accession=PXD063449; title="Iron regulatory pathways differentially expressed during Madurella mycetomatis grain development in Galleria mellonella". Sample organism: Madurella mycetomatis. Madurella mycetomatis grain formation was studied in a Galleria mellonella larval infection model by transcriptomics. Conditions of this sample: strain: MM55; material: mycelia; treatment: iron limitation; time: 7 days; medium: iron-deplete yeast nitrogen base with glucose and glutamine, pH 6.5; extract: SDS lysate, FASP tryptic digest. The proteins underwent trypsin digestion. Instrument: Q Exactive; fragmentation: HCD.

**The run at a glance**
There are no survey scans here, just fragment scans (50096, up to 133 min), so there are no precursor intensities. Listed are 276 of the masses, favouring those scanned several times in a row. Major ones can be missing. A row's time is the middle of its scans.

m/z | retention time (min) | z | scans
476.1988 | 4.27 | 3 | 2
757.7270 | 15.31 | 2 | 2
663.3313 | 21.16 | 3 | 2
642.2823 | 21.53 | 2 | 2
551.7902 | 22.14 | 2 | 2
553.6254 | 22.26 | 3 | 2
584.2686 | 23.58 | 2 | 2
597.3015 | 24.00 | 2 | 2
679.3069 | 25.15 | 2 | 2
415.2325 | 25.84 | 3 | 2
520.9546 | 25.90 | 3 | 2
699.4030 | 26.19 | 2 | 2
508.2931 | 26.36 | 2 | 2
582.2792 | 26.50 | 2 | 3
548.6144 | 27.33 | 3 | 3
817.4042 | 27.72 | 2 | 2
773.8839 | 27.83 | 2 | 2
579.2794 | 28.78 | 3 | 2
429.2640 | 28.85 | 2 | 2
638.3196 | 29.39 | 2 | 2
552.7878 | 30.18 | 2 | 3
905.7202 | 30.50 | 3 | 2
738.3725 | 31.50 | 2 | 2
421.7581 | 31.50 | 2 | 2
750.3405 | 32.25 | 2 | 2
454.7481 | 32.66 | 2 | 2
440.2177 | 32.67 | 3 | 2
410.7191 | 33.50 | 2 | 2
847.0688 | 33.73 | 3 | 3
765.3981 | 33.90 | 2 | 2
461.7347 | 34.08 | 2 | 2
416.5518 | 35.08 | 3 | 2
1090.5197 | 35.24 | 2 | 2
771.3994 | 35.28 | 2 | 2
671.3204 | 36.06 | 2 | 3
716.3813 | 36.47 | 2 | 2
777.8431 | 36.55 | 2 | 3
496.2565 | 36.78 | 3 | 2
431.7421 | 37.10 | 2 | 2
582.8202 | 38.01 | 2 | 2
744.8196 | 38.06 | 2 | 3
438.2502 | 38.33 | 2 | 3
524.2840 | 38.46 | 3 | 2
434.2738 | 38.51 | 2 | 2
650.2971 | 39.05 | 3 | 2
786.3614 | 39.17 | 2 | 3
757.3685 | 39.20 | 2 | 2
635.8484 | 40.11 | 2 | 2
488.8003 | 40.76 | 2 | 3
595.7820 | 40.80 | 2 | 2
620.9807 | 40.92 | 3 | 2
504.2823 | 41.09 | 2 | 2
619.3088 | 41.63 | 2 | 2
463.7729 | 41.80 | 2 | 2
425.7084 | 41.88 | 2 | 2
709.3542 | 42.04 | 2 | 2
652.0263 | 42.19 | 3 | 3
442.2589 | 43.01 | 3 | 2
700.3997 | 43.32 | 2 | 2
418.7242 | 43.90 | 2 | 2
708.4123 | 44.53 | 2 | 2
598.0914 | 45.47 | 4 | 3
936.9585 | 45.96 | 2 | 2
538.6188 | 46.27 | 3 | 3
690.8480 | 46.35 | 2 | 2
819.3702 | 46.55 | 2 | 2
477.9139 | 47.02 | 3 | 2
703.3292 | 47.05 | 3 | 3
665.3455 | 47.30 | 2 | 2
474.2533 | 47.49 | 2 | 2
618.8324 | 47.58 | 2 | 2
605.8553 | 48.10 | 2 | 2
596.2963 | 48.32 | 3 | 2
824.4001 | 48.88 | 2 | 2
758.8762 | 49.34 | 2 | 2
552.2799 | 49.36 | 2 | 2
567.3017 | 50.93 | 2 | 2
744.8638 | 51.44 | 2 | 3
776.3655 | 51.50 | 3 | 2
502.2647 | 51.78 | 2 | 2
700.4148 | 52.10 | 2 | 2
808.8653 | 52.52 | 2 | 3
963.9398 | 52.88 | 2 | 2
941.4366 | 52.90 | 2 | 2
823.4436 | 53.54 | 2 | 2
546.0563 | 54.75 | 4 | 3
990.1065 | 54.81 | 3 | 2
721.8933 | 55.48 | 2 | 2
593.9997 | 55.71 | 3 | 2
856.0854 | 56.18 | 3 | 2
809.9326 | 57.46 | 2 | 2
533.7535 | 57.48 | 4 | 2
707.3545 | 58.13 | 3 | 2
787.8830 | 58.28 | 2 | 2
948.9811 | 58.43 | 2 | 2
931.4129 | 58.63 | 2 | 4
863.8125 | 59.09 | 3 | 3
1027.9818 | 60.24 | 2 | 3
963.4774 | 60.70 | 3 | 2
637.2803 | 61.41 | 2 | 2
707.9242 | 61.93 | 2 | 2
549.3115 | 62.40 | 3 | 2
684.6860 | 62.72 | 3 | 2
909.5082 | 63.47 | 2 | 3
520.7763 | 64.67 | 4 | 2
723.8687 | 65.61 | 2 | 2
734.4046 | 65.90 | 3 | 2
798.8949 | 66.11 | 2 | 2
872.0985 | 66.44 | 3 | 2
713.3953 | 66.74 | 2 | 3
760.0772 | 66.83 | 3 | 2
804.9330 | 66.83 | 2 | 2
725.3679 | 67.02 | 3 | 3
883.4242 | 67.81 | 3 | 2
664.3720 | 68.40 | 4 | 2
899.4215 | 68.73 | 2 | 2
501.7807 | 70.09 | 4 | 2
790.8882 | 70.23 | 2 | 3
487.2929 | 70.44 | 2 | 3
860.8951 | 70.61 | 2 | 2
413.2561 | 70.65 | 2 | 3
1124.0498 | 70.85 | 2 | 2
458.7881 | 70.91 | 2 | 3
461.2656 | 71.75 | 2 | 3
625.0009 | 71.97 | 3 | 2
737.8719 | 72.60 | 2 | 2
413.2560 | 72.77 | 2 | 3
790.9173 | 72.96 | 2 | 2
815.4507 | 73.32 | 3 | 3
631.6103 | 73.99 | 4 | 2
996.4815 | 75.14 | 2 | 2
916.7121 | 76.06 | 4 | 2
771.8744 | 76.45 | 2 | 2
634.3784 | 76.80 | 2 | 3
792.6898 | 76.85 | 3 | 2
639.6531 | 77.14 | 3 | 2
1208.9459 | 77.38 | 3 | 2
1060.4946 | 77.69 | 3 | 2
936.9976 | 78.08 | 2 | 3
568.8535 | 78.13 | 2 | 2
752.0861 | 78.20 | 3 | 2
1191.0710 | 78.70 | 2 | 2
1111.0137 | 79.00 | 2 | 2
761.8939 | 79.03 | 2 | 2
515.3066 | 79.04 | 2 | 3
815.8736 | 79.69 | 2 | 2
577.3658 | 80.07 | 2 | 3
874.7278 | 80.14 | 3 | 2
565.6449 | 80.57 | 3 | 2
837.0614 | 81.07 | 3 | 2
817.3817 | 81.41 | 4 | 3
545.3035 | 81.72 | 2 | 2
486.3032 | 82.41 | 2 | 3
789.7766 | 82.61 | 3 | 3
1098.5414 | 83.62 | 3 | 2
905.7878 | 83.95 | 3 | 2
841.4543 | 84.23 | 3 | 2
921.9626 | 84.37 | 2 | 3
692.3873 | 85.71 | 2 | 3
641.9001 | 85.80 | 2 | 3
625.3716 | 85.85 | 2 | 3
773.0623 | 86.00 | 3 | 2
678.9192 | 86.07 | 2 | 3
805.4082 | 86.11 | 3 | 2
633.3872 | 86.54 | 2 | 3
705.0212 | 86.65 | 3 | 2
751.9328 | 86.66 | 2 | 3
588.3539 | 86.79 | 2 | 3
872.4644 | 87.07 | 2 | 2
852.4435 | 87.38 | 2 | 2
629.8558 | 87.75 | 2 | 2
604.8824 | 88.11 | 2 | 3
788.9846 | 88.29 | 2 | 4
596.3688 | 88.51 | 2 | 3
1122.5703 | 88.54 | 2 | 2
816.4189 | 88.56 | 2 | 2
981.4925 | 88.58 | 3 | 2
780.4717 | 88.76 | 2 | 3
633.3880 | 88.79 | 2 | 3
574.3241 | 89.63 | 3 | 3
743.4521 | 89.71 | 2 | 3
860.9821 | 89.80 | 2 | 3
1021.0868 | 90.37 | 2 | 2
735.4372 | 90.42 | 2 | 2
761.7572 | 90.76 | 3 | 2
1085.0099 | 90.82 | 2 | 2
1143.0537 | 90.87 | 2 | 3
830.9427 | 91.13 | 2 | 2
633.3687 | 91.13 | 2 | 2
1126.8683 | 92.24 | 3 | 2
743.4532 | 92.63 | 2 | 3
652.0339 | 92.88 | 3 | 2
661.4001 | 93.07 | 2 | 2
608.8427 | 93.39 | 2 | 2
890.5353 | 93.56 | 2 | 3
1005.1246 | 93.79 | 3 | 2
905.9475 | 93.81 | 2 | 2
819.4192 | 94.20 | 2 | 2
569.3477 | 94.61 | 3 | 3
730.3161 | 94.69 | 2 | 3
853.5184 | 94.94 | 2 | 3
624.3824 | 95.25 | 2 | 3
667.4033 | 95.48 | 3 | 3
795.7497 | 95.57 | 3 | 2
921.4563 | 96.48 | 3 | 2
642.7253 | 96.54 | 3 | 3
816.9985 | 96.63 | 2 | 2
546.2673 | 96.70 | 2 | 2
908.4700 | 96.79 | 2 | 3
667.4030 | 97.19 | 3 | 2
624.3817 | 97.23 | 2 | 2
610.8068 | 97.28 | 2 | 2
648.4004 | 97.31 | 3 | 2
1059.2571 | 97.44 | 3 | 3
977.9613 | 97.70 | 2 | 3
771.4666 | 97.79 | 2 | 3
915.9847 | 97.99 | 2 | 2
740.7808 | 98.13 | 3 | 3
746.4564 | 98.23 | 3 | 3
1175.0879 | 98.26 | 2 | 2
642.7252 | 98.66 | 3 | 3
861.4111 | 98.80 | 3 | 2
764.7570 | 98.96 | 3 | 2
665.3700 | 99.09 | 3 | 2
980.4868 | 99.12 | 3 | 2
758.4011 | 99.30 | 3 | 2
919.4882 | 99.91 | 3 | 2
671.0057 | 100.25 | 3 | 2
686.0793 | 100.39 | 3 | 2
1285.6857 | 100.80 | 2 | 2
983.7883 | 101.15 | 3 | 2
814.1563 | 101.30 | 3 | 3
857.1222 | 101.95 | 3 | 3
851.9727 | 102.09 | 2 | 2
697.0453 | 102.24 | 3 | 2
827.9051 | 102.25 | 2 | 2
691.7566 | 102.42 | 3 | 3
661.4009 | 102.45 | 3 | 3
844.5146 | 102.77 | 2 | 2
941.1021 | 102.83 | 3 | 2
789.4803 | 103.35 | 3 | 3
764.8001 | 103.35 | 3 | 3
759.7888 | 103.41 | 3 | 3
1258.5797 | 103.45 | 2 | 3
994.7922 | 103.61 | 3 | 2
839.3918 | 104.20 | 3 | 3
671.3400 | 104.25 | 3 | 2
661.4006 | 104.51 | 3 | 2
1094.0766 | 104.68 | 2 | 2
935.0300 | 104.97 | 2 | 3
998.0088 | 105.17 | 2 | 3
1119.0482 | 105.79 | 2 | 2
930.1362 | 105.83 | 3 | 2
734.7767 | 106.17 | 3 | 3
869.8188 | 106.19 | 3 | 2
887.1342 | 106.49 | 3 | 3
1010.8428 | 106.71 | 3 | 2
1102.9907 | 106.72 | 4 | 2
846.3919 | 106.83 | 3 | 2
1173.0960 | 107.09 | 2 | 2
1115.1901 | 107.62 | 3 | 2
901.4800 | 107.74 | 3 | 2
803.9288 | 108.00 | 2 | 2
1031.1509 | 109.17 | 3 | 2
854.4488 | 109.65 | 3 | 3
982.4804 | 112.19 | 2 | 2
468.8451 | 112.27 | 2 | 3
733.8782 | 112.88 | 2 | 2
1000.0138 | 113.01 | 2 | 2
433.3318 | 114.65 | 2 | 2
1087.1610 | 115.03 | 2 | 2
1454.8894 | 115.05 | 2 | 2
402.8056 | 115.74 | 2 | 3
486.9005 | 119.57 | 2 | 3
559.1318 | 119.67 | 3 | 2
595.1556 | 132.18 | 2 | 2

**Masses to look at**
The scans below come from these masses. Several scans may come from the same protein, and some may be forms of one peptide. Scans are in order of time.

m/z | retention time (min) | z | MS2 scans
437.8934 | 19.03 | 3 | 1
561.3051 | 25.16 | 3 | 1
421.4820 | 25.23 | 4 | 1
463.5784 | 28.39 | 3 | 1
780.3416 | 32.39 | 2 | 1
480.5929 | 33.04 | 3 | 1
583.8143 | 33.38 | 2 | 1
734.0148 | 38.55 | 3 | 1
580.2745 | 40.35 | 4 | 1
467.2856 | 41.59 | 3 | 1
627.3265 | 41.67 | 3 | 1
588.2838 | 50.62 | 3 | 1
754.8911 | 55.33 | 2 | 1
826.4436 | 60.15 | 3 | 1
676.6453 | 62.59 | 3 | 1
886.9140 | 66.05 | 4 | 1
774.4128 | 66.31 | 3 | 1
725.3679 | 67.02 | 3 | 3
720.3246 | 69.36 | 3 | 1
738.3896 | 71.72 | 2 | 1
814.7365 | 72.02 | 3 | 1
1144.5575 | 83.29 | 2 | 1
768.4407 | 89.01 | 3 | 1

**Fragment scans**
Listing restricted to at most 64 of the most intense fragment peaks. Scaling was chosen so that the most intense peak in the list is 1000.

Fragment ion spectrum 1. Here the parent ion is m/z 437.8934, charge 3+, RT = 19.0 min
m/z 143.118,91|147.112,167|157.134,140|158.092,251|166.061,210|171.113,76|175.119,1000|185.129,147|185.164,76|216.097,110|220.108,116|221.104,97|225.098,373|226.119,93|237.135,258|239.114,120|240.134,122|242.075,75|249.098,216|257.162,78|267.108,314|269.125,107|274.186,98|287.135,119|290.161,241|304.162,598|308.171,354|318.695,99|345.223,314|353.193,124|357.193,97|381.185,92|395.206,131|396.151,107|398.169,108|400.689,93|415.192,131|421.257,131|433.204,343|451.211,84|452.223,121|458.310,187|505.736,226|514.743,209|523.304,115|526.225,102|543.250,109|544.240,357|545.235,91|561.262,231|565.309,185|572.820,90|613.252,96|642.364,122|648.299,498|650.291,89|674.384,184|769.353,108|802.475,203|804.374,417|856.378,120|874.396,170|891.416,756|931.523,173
Fragment ions:
175.12	y1
304.16	y2
433.20	y3
561.26	y4
648.30	y5
804.37	y7
891.42	y8
514.74	y9 2+
185.13	b2
421.26	b4
565.31	b6
158.09	y1-NH3
287.14	y2-NH3
415.19	y3-H2O
543.25	y4-H2O
544.24	y4-NH3
874.40	y8-NH3
505.74	y9-H2O 2+
157.13	a2
143.12	int(AV-CO)
171.11	int(AV)
216.10	int(SQ)
225.10	int(HS)
237.14	int(VH)
308.17	int(AVH)
381.19	int(VHSG)
395.21	int(AVHS)
Interpretation: IAVHSGVSQEER (99%)

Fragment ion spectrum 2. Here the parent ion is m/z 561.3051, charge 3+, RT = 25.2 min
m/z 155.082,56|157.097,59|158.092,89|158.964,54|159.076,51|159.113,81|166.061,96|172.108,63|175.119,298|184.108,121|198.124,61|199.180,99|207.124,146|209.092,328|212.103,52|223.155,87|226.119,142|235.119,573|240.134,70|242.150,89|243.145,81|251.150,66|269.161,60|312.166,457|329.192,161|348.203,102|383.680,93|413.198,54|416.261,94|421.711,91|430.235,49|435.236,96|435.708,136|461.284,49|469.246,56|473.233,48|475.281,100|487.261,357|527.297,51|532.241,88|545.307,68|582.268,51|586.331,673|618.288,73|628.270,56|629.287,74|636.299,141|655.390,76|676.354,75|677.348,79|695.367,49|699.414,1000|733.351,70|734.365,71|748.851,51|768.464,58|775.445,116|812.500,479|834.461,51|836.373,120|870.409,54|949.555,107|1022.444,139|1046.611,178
Fragment ions:
175.12	y1
329.19	y3
487.26	y5
586.33	y6
699.41	y7
812.50	y8
949.56	y9
475.28	y9 2+
1046.61	y10
243.15	b2
473.23	b4
636.30	b5
733.35	b6
870.41	b7
435.71	b7 2+
158.09	y1-NH3
312.17	y3-NH3
469.25	y5-H2O
226.12	b2-NH3
618.29	b5-H2O
155.08	int(PG)
157.10	int(VG)
159.08	int(GT)
207.12	int(PH-CO)
223.16	int(HI-CO)
235.12	int(PH)
251.15	int(HI)
348.20	int(PHI)
461.28	int(PHII)
Interpretation: NKETYPHIIVGTPGR (99%)

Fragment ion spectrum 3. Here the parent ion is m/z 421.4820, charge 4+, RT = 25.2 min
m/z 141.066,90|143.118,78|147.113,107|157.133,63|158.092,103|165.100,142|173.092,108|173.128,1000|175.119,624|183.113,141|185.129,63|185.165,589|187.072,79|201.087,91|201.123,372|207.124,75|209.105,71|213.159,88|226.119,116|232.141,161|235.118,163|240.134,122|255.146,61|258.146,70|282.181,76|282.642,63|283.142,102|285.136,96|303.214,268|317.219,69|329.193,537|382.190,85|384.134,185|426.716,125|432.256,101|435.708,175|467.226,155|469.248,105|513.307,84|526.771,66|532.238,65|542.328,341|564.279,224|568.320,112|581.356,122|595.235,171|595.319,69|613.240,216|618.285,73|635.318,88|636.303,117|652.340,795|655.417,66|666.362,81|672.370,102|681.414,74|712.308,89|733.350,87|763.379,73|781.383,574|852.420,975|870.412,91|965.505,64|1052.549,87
Fragment ions:
175.12	y1
232.14	y2
329.19	y3
165.10	y3 2+
636.30	b5
733.35	b6
870.41	b7
435.71	b7 2+
158.09	y1-NH3
469.25	y5-H2O
568.32	y6-H2O
226.12	b2-NH3
618.29	b5-H2O
240.13	int(VGT-H2O)
258.15	int(VGT)
Interpretation: NKETYPHIIVGTPGR with an M+1 precursor (85%)

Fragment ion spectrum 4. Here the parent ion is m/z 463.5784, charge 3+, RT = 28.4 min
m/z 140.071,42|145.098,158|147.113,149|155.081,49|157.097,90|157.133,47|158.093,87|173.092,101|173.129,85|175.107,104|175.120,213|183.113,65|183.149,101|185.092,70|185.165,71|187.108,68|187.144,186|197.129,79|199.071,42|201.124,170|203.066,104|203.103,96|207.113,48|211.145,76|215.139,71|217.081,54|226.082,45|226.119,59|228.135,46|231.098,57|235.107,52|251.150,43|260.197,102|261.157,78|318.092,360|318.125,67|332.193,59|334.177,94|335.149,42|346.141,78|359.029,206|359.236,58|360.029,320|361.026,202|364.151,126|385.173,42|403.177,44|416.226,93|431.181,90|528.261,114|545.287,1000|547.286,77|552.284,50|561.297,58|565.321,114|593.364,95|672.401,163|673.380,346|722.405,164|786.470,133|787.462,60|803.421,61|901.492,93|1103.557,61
Fragment ions:
175.12	y1
335.15	y2
545.29	y4
673.38	y5
786.47	y6
901.49	y7
1103.56	y9
552.28	y9 2+
173.09	b2
158.09	y1-NH3
318.13	y2-NH3
528.26	y4-NH3
155.08	b2-H2O
145.10	a2
318.09	int(SDD)
431.18	int(LSDD)
Interpretation: ATLSDDIKPIC[+57.0215]R (99%)

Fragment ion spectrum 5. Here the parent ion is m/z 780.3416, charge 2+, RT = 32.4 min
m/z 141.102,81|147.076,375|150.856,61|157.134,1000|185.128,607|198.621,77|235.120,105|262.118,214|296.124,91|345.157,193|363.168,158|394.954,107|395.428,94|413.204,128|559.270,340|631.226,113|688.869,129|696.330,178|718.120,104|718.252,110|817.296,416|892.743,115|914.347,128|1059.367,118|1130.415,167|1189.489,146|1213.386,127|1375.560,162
Fragment ions:
147.08	y1
559.27	y5
696.33	y6
1189.49	y10
1375.56	y12
185.13	b2
157.13	a2
235.12	int(HP)
413.20	int(PSEV)
Interpretation: AIADC[+57.0215]GFEHPSEVQ (85%)

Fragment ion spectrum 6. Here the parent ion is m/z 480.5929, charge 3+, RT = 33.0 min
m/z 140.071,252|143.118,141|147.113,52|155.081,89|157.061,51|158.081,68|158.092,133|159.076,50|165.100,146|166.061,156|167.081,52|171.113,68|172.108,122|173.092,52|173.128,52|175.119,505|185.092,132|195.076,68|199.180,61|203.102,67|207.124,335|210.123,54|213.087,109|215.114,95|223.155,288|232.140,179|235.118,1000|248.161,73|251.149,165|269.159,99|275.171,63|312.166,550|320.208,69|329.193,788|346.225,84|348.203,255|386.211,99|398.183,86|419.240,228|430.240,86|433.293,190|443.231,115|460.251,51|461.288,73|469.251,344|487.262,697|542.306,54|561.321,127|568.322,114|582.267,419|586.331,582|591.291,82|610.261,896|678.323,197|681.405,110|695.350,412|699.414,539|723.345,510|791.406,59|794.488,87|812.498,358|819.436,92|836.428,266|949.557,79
Relative to scan 2, this peptide measures about 242.14 Da lighter. Recurring here: that scan's y1, y3, y5, y6, y7, y8 and y9.
Fragment ions:
175.12	y1
232.14	y2
329.19	y3
165.10	y3 2+
430.24	y4
487.26	y5
586.33	y6
699.41	y7
812.50	y8
949.56	y9
158.09	y1-NH3
215.11	y2-NH3
312.17	y3-NH3
469.25	y5-H2O
568.32	y6-H2O
681.41	y7-H2O
794.49	y8-H2O
213.09	b2-H2O
610.26	b5-H2O
723.35	b6-H2O
836.43	b7-H2O
203.10	a2
155.08	int(PG)
159.08	int(GT)
207.12	int(PH-CO)
223.16	int(HI-CO)
235.12	int(PH)
251.15	int(HI)
348.20	int(PHI)
398.18	int(YPH)
461.29	int(PHII)
Interpretation: ETYPHIIVGTPGR (99%)

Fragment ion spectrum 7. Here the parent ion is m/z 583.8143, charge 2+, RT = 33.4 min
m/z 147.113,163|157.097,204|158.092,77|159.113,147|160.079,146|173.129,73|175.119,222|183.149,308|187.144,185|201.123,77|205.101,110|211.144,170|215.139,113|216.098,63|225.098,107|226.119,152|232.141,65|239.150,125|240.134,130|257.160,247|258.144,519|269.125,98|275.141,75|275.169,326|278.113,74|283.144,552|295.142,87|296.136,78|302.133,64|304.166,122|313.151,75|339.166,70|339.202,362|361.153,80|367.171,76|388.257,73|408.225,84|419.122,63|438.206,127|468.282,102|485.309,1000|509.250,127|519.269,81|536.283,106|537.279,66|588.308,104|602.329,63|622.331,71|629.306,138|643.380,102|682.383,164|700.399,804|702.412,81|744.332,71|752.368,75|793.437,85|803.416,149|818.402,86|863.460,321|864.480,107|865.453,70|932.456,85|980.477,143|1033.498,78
Fragment ions:
147.11	y1
275.17	y2
388.26	y3
485.31	y4
643.38	y6
700.40	y7
863.46	y8
157.10	b2
304.17	b3
257.16	y2-H2O
258.14	y2-NH3
468.28	y4-NH3
682.38	y7-H2O
216.10	int(GGT)
278.11	int(YGG)
313.15	int(GGTP)
339.20	int(PIQ)
Interpretation: GVFYGGTPIQK (99%)

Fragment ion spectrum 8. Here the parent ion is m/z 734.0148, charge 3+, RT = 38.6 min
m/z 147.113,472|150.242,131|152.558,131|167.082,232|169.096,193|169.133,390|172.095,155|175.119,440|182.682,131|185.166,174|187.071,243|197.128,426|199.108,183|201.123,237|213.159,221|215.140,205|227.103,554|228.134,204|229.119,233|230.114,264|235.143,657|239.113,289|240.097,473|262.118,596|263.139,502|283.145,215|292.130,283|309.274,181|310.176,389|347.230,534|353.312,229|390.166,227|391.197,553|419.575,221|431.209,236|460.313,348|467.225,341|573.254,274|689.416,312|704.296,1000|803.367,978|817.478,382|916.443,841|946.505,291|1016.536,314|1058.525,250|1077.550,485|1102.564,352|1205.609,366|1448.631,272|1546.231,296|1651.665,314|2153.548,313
Fragment ions:
175.12	y1
573.25	y4
704.30	y5
803.37	y6
916.44	y7
1102.56	y9
1448.63	y12
239.11	b2-H2O
240.10	b2-NH3
467.23	b4-H2O
228.13	int(VAG)
Interpretation: QQVEPVAGEC[+57.0215]SVLVMC[+57.0215]HTR (90%)

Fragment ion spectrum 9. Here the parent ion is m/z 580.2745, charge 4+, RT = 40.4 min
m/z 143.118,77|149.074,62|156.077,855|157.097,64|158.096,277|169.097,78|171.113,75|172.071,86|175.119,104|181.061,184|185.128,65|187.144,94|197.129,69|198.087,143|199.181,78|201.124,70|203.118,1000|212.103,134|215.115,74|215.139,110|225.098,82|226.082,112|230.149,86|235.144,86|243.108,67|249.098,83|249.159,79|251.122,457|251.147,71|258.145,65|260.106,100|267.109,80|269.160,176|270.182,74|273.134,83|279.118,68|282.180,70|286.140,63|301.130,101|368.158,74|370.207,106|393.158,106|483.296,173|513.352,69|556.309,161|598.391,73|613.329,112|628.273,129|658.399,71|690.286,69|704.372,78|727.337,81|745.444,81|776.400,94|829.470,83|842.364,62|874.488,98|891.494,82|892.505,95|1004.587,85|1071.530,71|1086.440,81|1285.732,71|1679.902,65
Fragment ions:
156.08	y1
269.16	y2
370.21	y3
483.30	y4
1071.53	y9
279.12	b2
251.12	a2
368.16	int(TEH)
628.27	int(PTEHY)
727.34	int(PTEHYV)
Interpretation: FMQNPTEHYVDEDTKLTLH (90%)

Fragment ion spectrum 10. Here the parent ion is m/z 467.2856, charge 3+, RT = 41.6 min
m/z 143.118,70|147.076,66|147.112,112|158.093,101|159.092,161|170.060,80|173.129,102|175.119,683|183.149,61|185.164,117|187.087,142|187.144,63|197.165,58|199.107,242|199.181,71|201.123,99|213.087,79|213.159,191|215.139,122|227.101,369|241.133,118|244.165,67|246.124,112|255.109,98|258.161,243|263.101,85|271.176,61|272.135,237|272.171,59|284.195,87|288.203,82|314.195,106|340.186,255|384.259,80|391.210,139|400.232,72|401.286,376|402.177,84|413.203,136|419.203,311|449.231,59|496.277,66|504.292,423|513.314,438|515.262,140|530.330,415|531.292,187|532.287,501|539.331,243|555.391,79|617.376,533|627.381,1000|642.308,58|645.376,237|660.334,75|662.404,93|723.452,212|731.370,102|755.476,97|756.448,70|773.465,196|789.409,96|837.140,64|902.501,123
Fragment ions:
175.12	y1
288.20	y2
401.29	y3
530.33	y4
627.38	y5
314.20	y5 2+
755.48	y6
272.14	b2
419.20	b3
532.29	b4
645.38	b5
773.47	b6
158.09	y1-NH3
271.18	y2-NH3
384.26	y3-NH3
255.11	b2-NH3
402.18	b3-NH3
515.26	b4-NH3
391.21	a3
504.29	a4
617.38	a5
199.11	int(PE-CO)
227.10	int(PE)
263.10	int(DF)
340.19	int(PEL)
Interpretation: RDFLLKPELLR (99%)

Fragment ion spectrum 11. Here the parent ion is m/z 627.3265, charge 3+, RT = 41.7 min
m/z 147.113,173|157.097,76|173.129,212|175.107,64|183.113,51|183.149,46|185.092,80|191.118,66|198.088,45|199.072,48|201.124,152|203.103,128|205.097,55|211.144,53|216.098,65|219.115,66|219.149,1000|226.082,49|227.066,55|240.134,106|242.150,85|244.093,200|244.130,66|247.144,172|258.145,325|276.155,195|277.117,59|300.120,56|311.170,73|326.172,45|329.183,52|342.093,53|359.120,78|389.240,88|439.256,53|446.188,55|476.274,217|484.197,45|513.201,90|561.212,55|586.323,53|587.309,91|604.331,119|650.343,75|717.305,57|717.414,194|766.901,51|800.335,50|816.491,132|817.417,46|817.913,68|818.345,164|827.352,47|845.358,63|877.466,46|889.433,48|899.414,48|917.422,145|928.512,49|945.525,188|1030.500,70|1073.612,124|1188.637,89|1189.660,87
Fragment ions:
147.11	y1
276.16	y2
389.24	y3
476.27	y4
604.33	y5
717.41	y6
816.49	y7
945.53	y8
1073.61	y9
1188.64	y10
766.90	y13 2+
817.42	y14 2+
247.14	b2
258.15	y2-H2O
586.32	y5-H2O
587.31	y5-NH3
650.34	y11-NH3 2+
219.15	a2
173.13	int(VT-CO)
175.11	int(TT-CO)
183.11	int(VT-H2O)
185.09	int(TT-H2O)
198.09	int(QS-H2O)
201.12	int(VT)
203.10	int(TT)
216.10	int(QS)
242.15	int(LQ)
244.09	int(DQ)
244.13	int(DK)
311.17	int(LQS-H2O)
329.18	int(LQS)
359.12	int(DQD)
446.19	int(TTDQ)
817.91	y14 2+ iso1
Interpretation: FVTTDQDKEVLQSIEK (99%)

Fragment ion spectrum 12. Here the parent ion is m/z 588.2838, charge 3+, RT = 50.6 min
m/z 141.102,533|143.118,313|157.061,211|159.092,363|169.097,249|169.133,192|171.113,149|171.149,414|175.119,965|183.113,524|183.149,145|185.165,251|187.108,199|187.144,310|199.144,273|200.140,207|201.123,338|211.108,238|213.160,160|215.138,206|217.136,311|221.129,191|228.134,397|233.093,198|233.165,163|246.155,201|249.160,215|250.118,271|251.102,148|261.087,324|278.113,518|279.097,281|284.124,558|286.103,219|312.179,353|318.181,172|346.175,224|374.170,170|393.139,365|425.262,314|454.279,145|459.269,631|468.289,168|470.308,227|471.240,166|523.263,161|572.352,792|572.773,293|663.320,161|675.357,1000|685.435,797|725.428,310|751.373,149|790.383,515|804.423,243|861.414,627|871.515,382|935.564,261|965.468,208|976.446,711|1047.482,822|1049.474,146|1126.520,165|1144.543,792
Fragment ions:
175.12	y1
312.18	y2
425.26	y3
675.36	y5
790.38	y6
861.41	y7
976.45	y8
1047.48	y9
1144.54	y10
572.77	y10 2+
228.13	b2
1126.52	y10-H2O
211.11	b2-NH3
374.17	b3-NH3
200.14	a2
284.12	int(PAD)
393.14	int(NYD)
Interpretation: INYDLPADADSYLHR (99%)

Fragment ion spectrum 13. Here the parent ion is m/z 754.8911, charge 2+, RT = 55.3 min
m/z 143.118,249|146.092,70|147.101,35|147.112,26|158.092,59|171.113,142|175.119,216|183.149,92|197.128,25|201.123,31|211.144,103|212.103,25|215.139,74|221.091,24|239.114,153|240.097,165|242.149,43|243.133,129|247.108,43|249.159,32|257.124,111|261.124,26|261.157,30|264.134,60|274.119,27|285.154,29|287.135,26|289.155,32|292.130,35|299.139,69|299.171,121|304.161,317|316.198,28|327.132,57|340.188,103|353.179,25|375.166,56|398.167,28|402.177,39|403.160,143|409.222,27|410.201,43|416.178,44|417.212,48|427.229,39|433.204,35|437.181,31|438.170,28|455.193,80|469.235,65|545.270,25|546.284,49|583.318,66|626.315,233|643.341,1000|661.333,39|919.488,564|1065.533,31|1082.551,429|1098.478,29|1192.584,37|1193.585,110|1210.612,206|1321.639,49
Fragment ions:
175.12	y1
304.16	y2
433.20	y3
546.28	y4
643.34	y5
919.49	y7
1082.55	y8
1210.61	y9
171.11	b2
299.17	b3
427.23	b4
158.09	y1-NH3
287.14	y2-NH3
416.18	y3-NH3
626.32	y5-NH3
1065.53	y8-NH3
1193.59	y9-NH3
1321.64	y10-NH3
409.22	b4-H2O
410.20	b4-NH3
143.12	a2
183.15	int(IP-CO)
211.14	int(IP)
215.14	int(LE-CO)
242.15	int(LQ)
243.13	int(LE)
257.12	int(QQ)
264.13	int(QY-CO)
292.13	int(QY)
299.14	int(YY-CO)
327.13	int(YY)
340.19	int(PLE)
455.19	int(QYY)
Interpretation: GLQQYYIPLEER (99%)

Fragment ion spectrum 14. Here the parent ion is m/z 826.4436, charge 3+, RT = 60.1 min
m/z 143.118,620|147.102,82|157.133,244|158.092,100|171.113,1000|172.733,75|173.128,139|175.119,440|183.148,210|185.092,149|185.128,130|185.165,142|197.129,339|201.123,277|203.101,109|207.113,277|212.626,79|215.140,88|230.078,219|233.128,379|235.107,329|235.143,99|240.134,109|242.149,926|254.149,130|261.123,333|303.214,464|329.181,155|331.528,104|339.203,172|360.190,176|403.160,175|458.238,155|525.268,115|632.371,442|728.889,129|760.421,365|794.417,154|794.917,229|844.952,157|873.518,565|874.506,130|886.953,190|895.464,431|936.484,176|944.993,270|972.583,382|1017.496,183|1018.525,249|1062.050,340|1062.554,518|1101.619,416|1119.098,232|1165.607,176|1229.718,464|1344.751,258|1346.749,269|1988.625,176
Fragment ions:
175.12	y1
303.21	y2
632.37	y5
760.42	y6
873.52	y7
972.58	y8
1101.62	y9
1229.72	y10
1344.75	y11
794.42	y13 2+
844.95	y14 2+
895.46	y15 2+
944.99	y16 2+
1018.53	y17 2+
1062.05	y18 2+
171.11	b2
242.15	b3
158.09	y1-NH3
886.95	y15-NH3 2+
936.48	y16-NH3 2+
143.12	a2
157.13	int(LA-CO)
173.13	int(IS-CO)
185.09	int(TT-H2O)
185.13	int(LA)
201.12	int(IS)
203.10	int(TT)
207.11	int(SF-CO)
235.11	int(SF)
329.18	int(LQS)
794.92	y13 2+ iso1
1062.55	y18 2+ iso1
Interpretation: GLAISFVTTDQDKEVLQSIEKR (99%)

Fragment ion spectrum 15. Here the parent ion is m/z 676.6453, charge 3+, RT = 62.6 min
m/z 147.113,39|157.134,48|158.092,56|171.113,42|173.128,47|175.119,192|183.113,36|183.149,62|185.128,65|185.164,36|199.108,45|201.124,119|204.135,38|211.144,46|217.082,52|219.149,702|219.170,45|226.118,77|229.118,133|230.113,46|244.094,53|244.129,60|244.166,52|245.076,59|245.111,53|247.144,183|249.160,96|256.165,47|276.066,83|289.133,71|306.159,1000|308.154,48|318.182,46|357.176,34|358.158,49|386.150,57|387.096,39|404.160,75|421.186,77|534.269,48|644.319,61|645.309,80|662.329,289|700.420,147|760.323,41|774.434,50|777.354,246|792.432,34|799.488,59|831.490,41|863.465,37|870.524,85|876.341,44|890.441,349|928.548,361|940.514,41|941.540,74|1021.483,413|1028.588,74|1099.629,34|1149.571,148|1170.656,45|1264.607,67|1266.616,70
Fragment ions:
175.12	y1
306.16	y2
421.19	y3
534.27	y4
662.33	y5
777.35	y6
890.44	y7
1021.48	y8
1149.57	y9
1264.61	y10
247.14	b2
158.09	y1-NH3
289.13	y2-NH3
404.16	y3-NH3
644.32	y5-H2O
645.31	y5-NH3
760.32	y6-NH3
219.15	a2
201.12	int(LD-CO)
217.08	int(DE-CO)
229.12	int(LD)
244.09	int(DQ)
244.13	int(DK)
245.08	int(DE)
276.07	int(C[+57.0215]D)
357.18	int(LDQ)
358.16	int(LDE)
Interpretation: FVLDEC[+57.0215]DKMLDQIDMR (99%)

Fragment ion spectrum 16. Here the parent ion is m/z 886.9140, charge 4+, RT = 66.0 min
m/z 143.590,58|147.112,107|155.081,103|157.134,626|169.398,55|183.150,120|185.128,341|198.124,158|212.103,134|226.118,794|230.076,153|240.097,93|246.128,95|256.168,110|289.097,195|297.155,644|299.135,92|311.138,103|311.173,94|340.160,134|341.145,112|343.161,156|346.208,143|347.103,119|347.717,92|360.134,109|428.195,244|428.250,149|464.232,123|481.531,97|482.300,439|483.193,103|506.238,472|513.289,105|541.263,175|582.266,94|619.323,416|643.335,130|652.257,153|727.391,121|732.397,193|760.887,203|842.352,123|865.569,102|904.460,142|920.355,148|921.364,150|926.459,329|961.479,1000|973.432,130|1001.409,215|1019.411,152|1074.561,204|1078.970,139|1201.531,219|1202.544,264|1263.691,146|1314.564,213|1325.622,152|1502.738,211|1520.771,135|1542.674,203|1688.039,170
Fragment ions:
147.11	y1
346.21	y3
506.24	y4
619.32	y5
732.40	y6
904.46	y8
961.48	y9
1074.56	y10
185.13	b2
256.17	b3
1001.41	b9
1314.56	b12
157.13	a2
230.08	int(GGD)
297.16	int(PQA)
343.16	int(LGGD)
347.10	int(ADC[+57.0215])
360.13	int(C[+57.0215]QA)
428.20	int(PQAM)
541.26	int(PSEVQ)
Interpretation: AIADC[+57.0215]GFEHPSEVQQTC[+57.0215]IPQAMLGGDIIC[+57.0215]QAK (90%)

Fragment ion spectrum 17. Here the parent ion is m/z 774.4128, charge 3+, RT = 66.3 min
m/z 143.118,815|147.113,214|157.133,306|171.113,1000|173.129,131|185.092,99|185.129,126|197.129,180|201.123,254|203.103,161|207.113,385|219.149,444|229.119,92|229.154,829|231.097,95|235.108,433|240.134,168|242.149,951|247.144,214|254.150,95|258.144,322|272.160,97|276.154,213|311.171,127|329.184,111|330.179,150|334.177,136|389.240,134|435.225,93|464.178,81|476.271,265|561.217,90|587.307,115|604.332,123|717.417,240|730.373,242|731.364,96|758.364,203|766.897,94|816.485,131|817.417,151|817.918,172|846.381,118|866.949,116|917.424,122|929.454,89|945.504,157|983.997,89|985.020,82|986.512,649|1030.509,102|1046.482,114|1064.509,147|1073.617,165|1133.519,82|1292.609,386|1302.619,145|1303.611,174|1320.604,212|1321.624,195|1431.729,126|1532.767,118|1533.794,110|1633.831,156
Against scan 14, the neutral mass is about 156.09 Da lighter. Recurring here: scan 14's b2 and b3. Shifted by that mass: scan 14's y5 to 476.27 (y4 here), y6 to 604.33 (y5 here), y7 to 717.42 (y6 here), y8 to 816.49 (y7 here), y10 to 1073.62 (y9 here).
Fragment ions:
147.11	y1
276.15	y2
389.24	y3
476.27	y4
604.33	y5
717.42	y6
816.49	y7
1073.62	y9
1431.73	y12
1532.77	y13
766.90	y13 2+
1633.83	y14
817.42	y14 2+
866.95	y15 2+
984.00	y17 2+
171.11	b2
242.15	b3
258.14	y2-H2O
587.31	y5-NH3
143.12	a2
254.15	int(AIS-H2O)
272.16	int(AIS)
311.17	int(LQS-H2O)
329.18	int(LQS)
334.18	int(SFV)
435.23	int(SFVT)
817.92	y14 2+ iso1
Interpretation: GLAISFVTTDQDKEVLQSIEK (99%)

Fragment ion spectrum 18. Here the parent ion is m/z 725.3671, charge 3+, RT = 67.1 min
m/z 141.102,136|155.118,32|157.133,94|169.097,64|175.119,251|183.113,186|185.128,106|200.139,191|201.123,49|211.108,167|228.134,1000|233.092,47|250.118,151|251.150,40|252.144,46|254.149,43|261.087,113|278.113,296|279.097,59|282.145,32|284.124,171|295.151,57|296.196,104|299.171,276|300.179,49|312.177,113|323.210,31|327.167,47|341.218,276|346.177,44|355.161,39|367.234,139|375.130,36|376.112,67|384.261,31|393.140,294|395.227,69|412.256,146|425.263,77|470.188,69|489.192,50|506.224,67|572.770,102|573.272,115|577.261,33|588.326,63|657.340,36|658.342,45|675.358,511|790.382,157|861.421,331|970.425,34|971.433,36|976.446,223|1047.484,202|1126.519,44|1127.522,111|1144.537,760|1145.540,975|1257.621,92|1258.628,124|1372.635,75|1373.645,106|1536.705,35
Against scan 12, this peptide measures about 411.25 Da heavier. Recurring here: scan 12's y3, y5, y6, y7, y8, y9, y10 and y10 2+.
Fragment ions:
175.12	y1
312.18	y2
425.26	y3
588.33	y4
675.36	y5
790.38	y6
861.42	y7
976.45	y8
1047.48	y9
1144.54	y10
572.77	y10 2+
1257.62	y11
228.13	b2
341.22	b3
412.26	b4
295.15	y2-NH3
657.34	y5-H2O
1126.52	y10-H2O
211.11	b2-NH3
323.21	b3-H2O
395.23	b4-NH3
200.14	a2
384.26	a4
141.10	int(PA-CO)
157.13	int(LA-CO)
169.10	int(PA)
185.13	int(LA)
250.12	int(NY-CO)
251.15	int(LH)
278.11	int(NY)
279.10	int(YD)
284.12	int(PAD)
299.17	int(NLA)
355.16	int(PADA)
393.14	int(NYD)
470.19	int(PADAD)
506.22	int(INYD)
573.27	y10 2+ iso1
1145.54	y10 iso1
1258.63	y11 iso1
Interpretation: INLAINYDLPADADSYLHR (99%)

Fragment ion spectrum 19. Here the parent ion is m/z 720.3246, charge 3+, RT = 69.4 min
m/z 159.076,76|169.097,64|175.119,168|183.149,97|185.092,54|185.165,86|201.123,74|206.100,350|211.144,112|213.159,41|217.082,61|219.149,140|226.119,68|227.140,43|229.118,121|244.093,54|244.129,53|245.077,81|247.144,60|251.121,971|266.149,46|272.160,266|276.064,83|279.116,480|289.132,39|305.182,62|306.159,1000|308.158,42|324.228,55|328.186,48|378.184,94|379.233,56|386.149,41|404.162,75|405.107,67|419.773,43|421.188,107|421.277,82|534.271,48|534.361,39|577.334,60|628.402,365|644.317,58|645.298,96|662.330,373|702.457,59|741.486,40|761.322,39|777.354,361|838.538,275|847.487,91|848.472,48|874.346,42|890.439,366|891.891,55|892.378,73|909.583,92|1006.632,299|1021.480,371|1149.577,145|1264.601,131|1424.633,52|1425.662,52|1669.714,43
Compared with scan 15, this peptide measures about 131.04 Da heavier. Recurring here: that scan's y3, y4, y5, y6, y7, y8, y9 and y10. Shifted by that mass: scan 15's b2 to 378.18 (b3 here).
Fragment ions:
175.12	y1
306.16	y2
421.19	y3
534.27	y4
662.33	y5
777.35	y6
890.44	y7
1021.48	y8
1149.58	y9
1264.60	y10
1424.63	y11
279.12	b2
378.18	b3
289.13	y2-NH3
404.16	y3-NH3
644.32	y5-H2O
645.30	y5-NH3
251.12	a2
185.17	int(VL-CO)
201.12	int(LD-CO)
213.16	int(VL)
217.08	int(DE-CO)
219.15	int(FV-CO)
229.12	int(LD)
244.09	int(DQ)
244.13	int(DK)
245.08	int(DE)
247.14	int(FV)
276.06	int(C[+57.0215]D)
328.19	int(VLD)
405.11	int(DEC[+57.0215])
Interpretation: MFVLDEC[+57.0215]DKMLDQIDMR (99%)
Probably mixed in: TGLYPAPLPLITGK, charge 2, m/z 720.93; its peaks: b2 159.08, b3 272.16, y3 305.18, y6 628.40, y7 741.49, y8 838.54, y9 909.58, y10 1006.63

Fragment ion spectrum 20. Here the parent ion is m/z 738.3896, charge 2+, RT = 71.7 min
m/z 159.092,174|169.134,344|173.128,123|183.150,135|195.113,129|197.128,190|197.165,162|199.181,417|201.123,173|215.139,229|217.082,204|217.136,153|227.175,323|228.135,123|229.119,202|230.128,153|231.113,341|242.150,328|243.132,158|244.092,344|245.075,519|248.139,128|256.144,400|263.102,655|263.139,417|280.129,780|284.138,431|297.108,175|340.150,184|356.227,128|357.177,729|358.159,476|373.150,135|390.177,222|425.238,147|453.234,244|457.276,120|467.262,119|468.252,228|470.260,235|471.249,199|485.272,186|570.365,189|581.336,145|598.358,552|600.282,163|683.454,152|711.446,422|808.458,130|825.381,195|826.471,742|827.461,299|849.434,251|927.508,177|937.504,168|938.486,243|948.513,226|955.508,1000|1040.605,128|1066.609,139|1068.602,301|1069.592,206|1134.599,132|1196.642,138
Fragment ions:
280.13	y2
356.23	b3
485.27	b4
598.36	b5
711.45	b6
826.47	b7
955.51	b8
1068.60	b9
1196.64	b10
263.10	y2-NH3
390.18	y3-H2O
467.26	b4-H2O
468.25	b4-NH3
581.34	b5-NH3
808.46	b7-H2O
937.50	b8-H2O
938.49	b8-NH3
457.28	a4
570.37	a5
1040.61	a9
340.15	int(LDE-H2O)
357.18	int(LNE)
358.16	int(LDE)
470.26	int(LNEL)
471.25	int(ELLD)
Interpretation: KLNELLDELQFN (99%)

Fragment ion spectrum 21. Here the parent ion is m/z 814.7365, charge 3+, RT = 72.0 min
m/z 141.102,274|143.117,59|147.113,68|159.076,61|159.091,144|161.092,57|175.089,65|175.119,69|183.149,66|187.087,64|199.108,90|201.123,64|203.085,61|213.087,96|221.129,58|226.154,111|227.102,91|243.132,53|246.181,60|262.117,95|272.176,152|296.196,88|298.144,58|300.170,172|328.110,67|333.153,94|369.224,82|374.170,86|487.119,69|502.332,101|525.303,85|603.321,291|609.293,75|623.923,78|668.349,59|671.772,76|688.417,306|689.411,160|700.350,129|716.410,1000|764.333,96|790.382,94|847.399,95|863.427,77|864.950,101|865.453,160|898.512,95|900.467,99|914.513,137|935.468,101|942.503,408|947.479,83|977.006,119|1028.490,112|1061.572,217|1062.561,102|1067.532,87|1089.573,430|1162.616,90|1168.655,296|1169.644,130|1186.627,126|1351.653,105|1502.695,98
Fragment ions:
161.09	y2
603.32	b5
716.41	b6
942.50	b8
1089.57	b9
1186.63	b10
864.95	b15 2+
900.47	b16 2+
935.47	b17-NH3 2+
1067.53	b19-NH3 2+
688.42	a6
914.51	a8
1061.57	a9
374.17	int(PEF)
525.30	int(PKEGI)
865.45	b15 2+ iso1
Interpretation: RFEVALPEFPKEGIDASTYMAA (90%)

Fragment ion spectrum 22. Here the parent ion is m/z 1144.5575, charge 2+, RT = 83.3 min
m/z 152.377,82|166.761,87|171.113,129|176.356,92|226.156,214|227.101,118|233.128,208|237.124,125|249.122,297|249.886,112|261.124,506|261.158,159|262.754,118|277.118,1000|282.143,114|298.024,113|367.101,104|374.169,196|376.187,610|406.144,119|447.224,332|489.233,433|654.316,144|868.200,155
Fragment ions:
277.12	b2
376.19	b3
447.22	b4
249.12	a2
171.11	int(VA)
226.16	int(PK)
227.10	int(PE)
374.17	int(PEF)
Interpretation: FEVALPEFPKEGIDASTYMAA with an M+2 precursor (55%)

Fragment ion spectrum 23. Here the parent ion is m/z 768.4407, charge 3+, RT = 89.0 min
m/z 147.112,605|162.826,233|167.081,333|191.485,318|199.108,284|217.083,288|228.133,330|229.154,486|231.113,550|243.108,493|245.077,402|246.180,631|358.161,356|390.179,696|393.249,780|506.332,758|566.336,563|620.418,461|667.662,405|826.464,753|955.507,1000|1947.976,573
Fragment ions:
147.11	y1
246.18	y2
393.25	y3
506.33	y4
826.46	b7
955.51	b8
229.15	y2-NH3
217.08	int(DE-CO)
228.13	int(LN)
243.11	int(NQ)
245.08	int(DE)
358.16	int(LDE)
Interpretation: KLNELLDELQFNQVIIFVK (90%)

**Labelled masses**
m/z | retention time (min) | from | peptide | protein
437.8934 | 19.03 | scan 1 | IAVHSGVSQEER | ATP-dependent RNA helicase SUB2 (A0A175VPT9)
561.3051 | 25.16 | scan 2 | NKETYPHIIVGTPGR | ATP-dependent RNA helicase SUB2 (A0A175VPT9)
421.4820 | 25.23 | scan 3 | NKETYPHIIVGTPGR with an M+1 precursor | ATP-dependent RNA helicase SUB2 (A0A175VPT9)
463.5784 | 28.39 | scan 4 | ATLSDDIKPIC[+57.0215]R | ATP-dependent RNA helicase SUB2 (A0A175VPT9)
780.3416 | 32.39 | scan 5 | AIADC[+57.0215]GFEHPSEVQ | ATP-dependent RNA helicase SUB2 (A0A175VPT9)
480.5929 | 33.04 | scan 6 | ETYPHIIVGTPGR | ATP-dependent RNA helicase SUB2 (A0A175VPT9)
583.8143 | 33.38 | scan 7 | GVFYGGTPIQK | ATP-dependent RNA helicase SUB2 (A0A175VPT9)
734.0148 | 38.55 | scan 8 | QQVEPVAGEC[+57.0215]SVLVMC[+57.0215]HTR | ATP-dependent RNA helicase SUB2 (A0A175VPT9)
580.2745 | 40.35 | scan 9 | FMQNPTEHYVDEDTKLTLH | ATP-dependent RNA helicase SUB2 (A0A175VPT9)
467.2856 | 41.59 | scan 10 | RDFLLKPELLR | ATP-dependent RNA helicase SUB2 (A0A175VPT9)
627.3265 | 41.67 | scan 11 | FVTTDQDKEVLQSIEK | ATP-dependent RNA helicase SUB2 (A0A175VPT9)
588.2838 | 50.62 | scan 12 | INYDLPADADSYLHR | ATP-dependent RNA helicase SUB2 (A0A175VPT9)
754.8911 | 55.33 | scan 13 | GLQQYYIPLEER | ATP-dependent RNA helicase SUB2 (A0A175VPT9)
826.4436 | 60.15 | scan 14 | GLAISFVTTDQDKEVLQSIEKR | ATP-dependent RNA helicase SUB2 (A0A175VPT9)
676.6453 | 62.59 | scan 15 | FVLDEC[+57.0215]DKMLDQIDMR | ATP-dependent RNA helicase SUB2 (A0A175VPT9)
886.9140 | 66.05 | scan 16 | AIADC[+57.0215]GFEHPSEVQQTC[+57.0215]IPQAMLGGDIIC[+57.0215]QAK | ATP-dependent RNA helicase SUB2 (A0A175VPT9)
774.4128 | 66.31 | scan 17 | GLAISFVTTDQDKEVLQSIEK | ATP-dependent RNA helicase SUB2 (A0A175VPT9)
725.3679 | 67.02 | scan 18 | INLAINYDLPADADSYLHR | ATP-dependent RNA helicase SUB2 (A0A175VPT9)
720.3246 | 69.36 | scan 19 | MFVLDEC[+57.0215]DKMLDQIDMR | ATP-dependent RNA helicase SUB2 (A0A175VPT9)
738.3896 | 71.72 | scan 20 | KLNELLDELQFN | ATP-dependent RNA helicase SUB2 (A0A175VPT9)
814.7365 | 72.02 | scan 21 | RFEVALPEFPKEGIDASTYMAA | ATP-dependent RNA helicase SUB2 (A0A175VPT9)
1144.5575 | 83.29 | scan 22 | FEVALPEFPKEGIDASTYMAA with an M+2 precursor (uncertain) | ATP-dependent RNA helicase SUB2 (A0A175VPT9), if the peptide is right
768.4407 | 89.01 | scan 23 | KLNELLDELQFNQVIIFVK | ATP-dependent RNA helicase SUB2 (A0A175VPT9)

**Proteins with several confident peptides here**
- Scans 1, 2, 3, 4, 5, 6, 7, 8, 9, 10, 11, 12, 13, 14, 15, 16, 17, 18, 19, 20, 21 and 23: 21 peptides of ATP-dependent RNA helicase SUB2 (MMYC01_210249, A0A175VPT9). These scans cover residues 53-95, 110-128, 151-161, 168-182, 199-215, 236-247, 249-279, 284-302, 322-333, 363-381 and 392-434 of its 434 residues. Scan 22 may belong here too.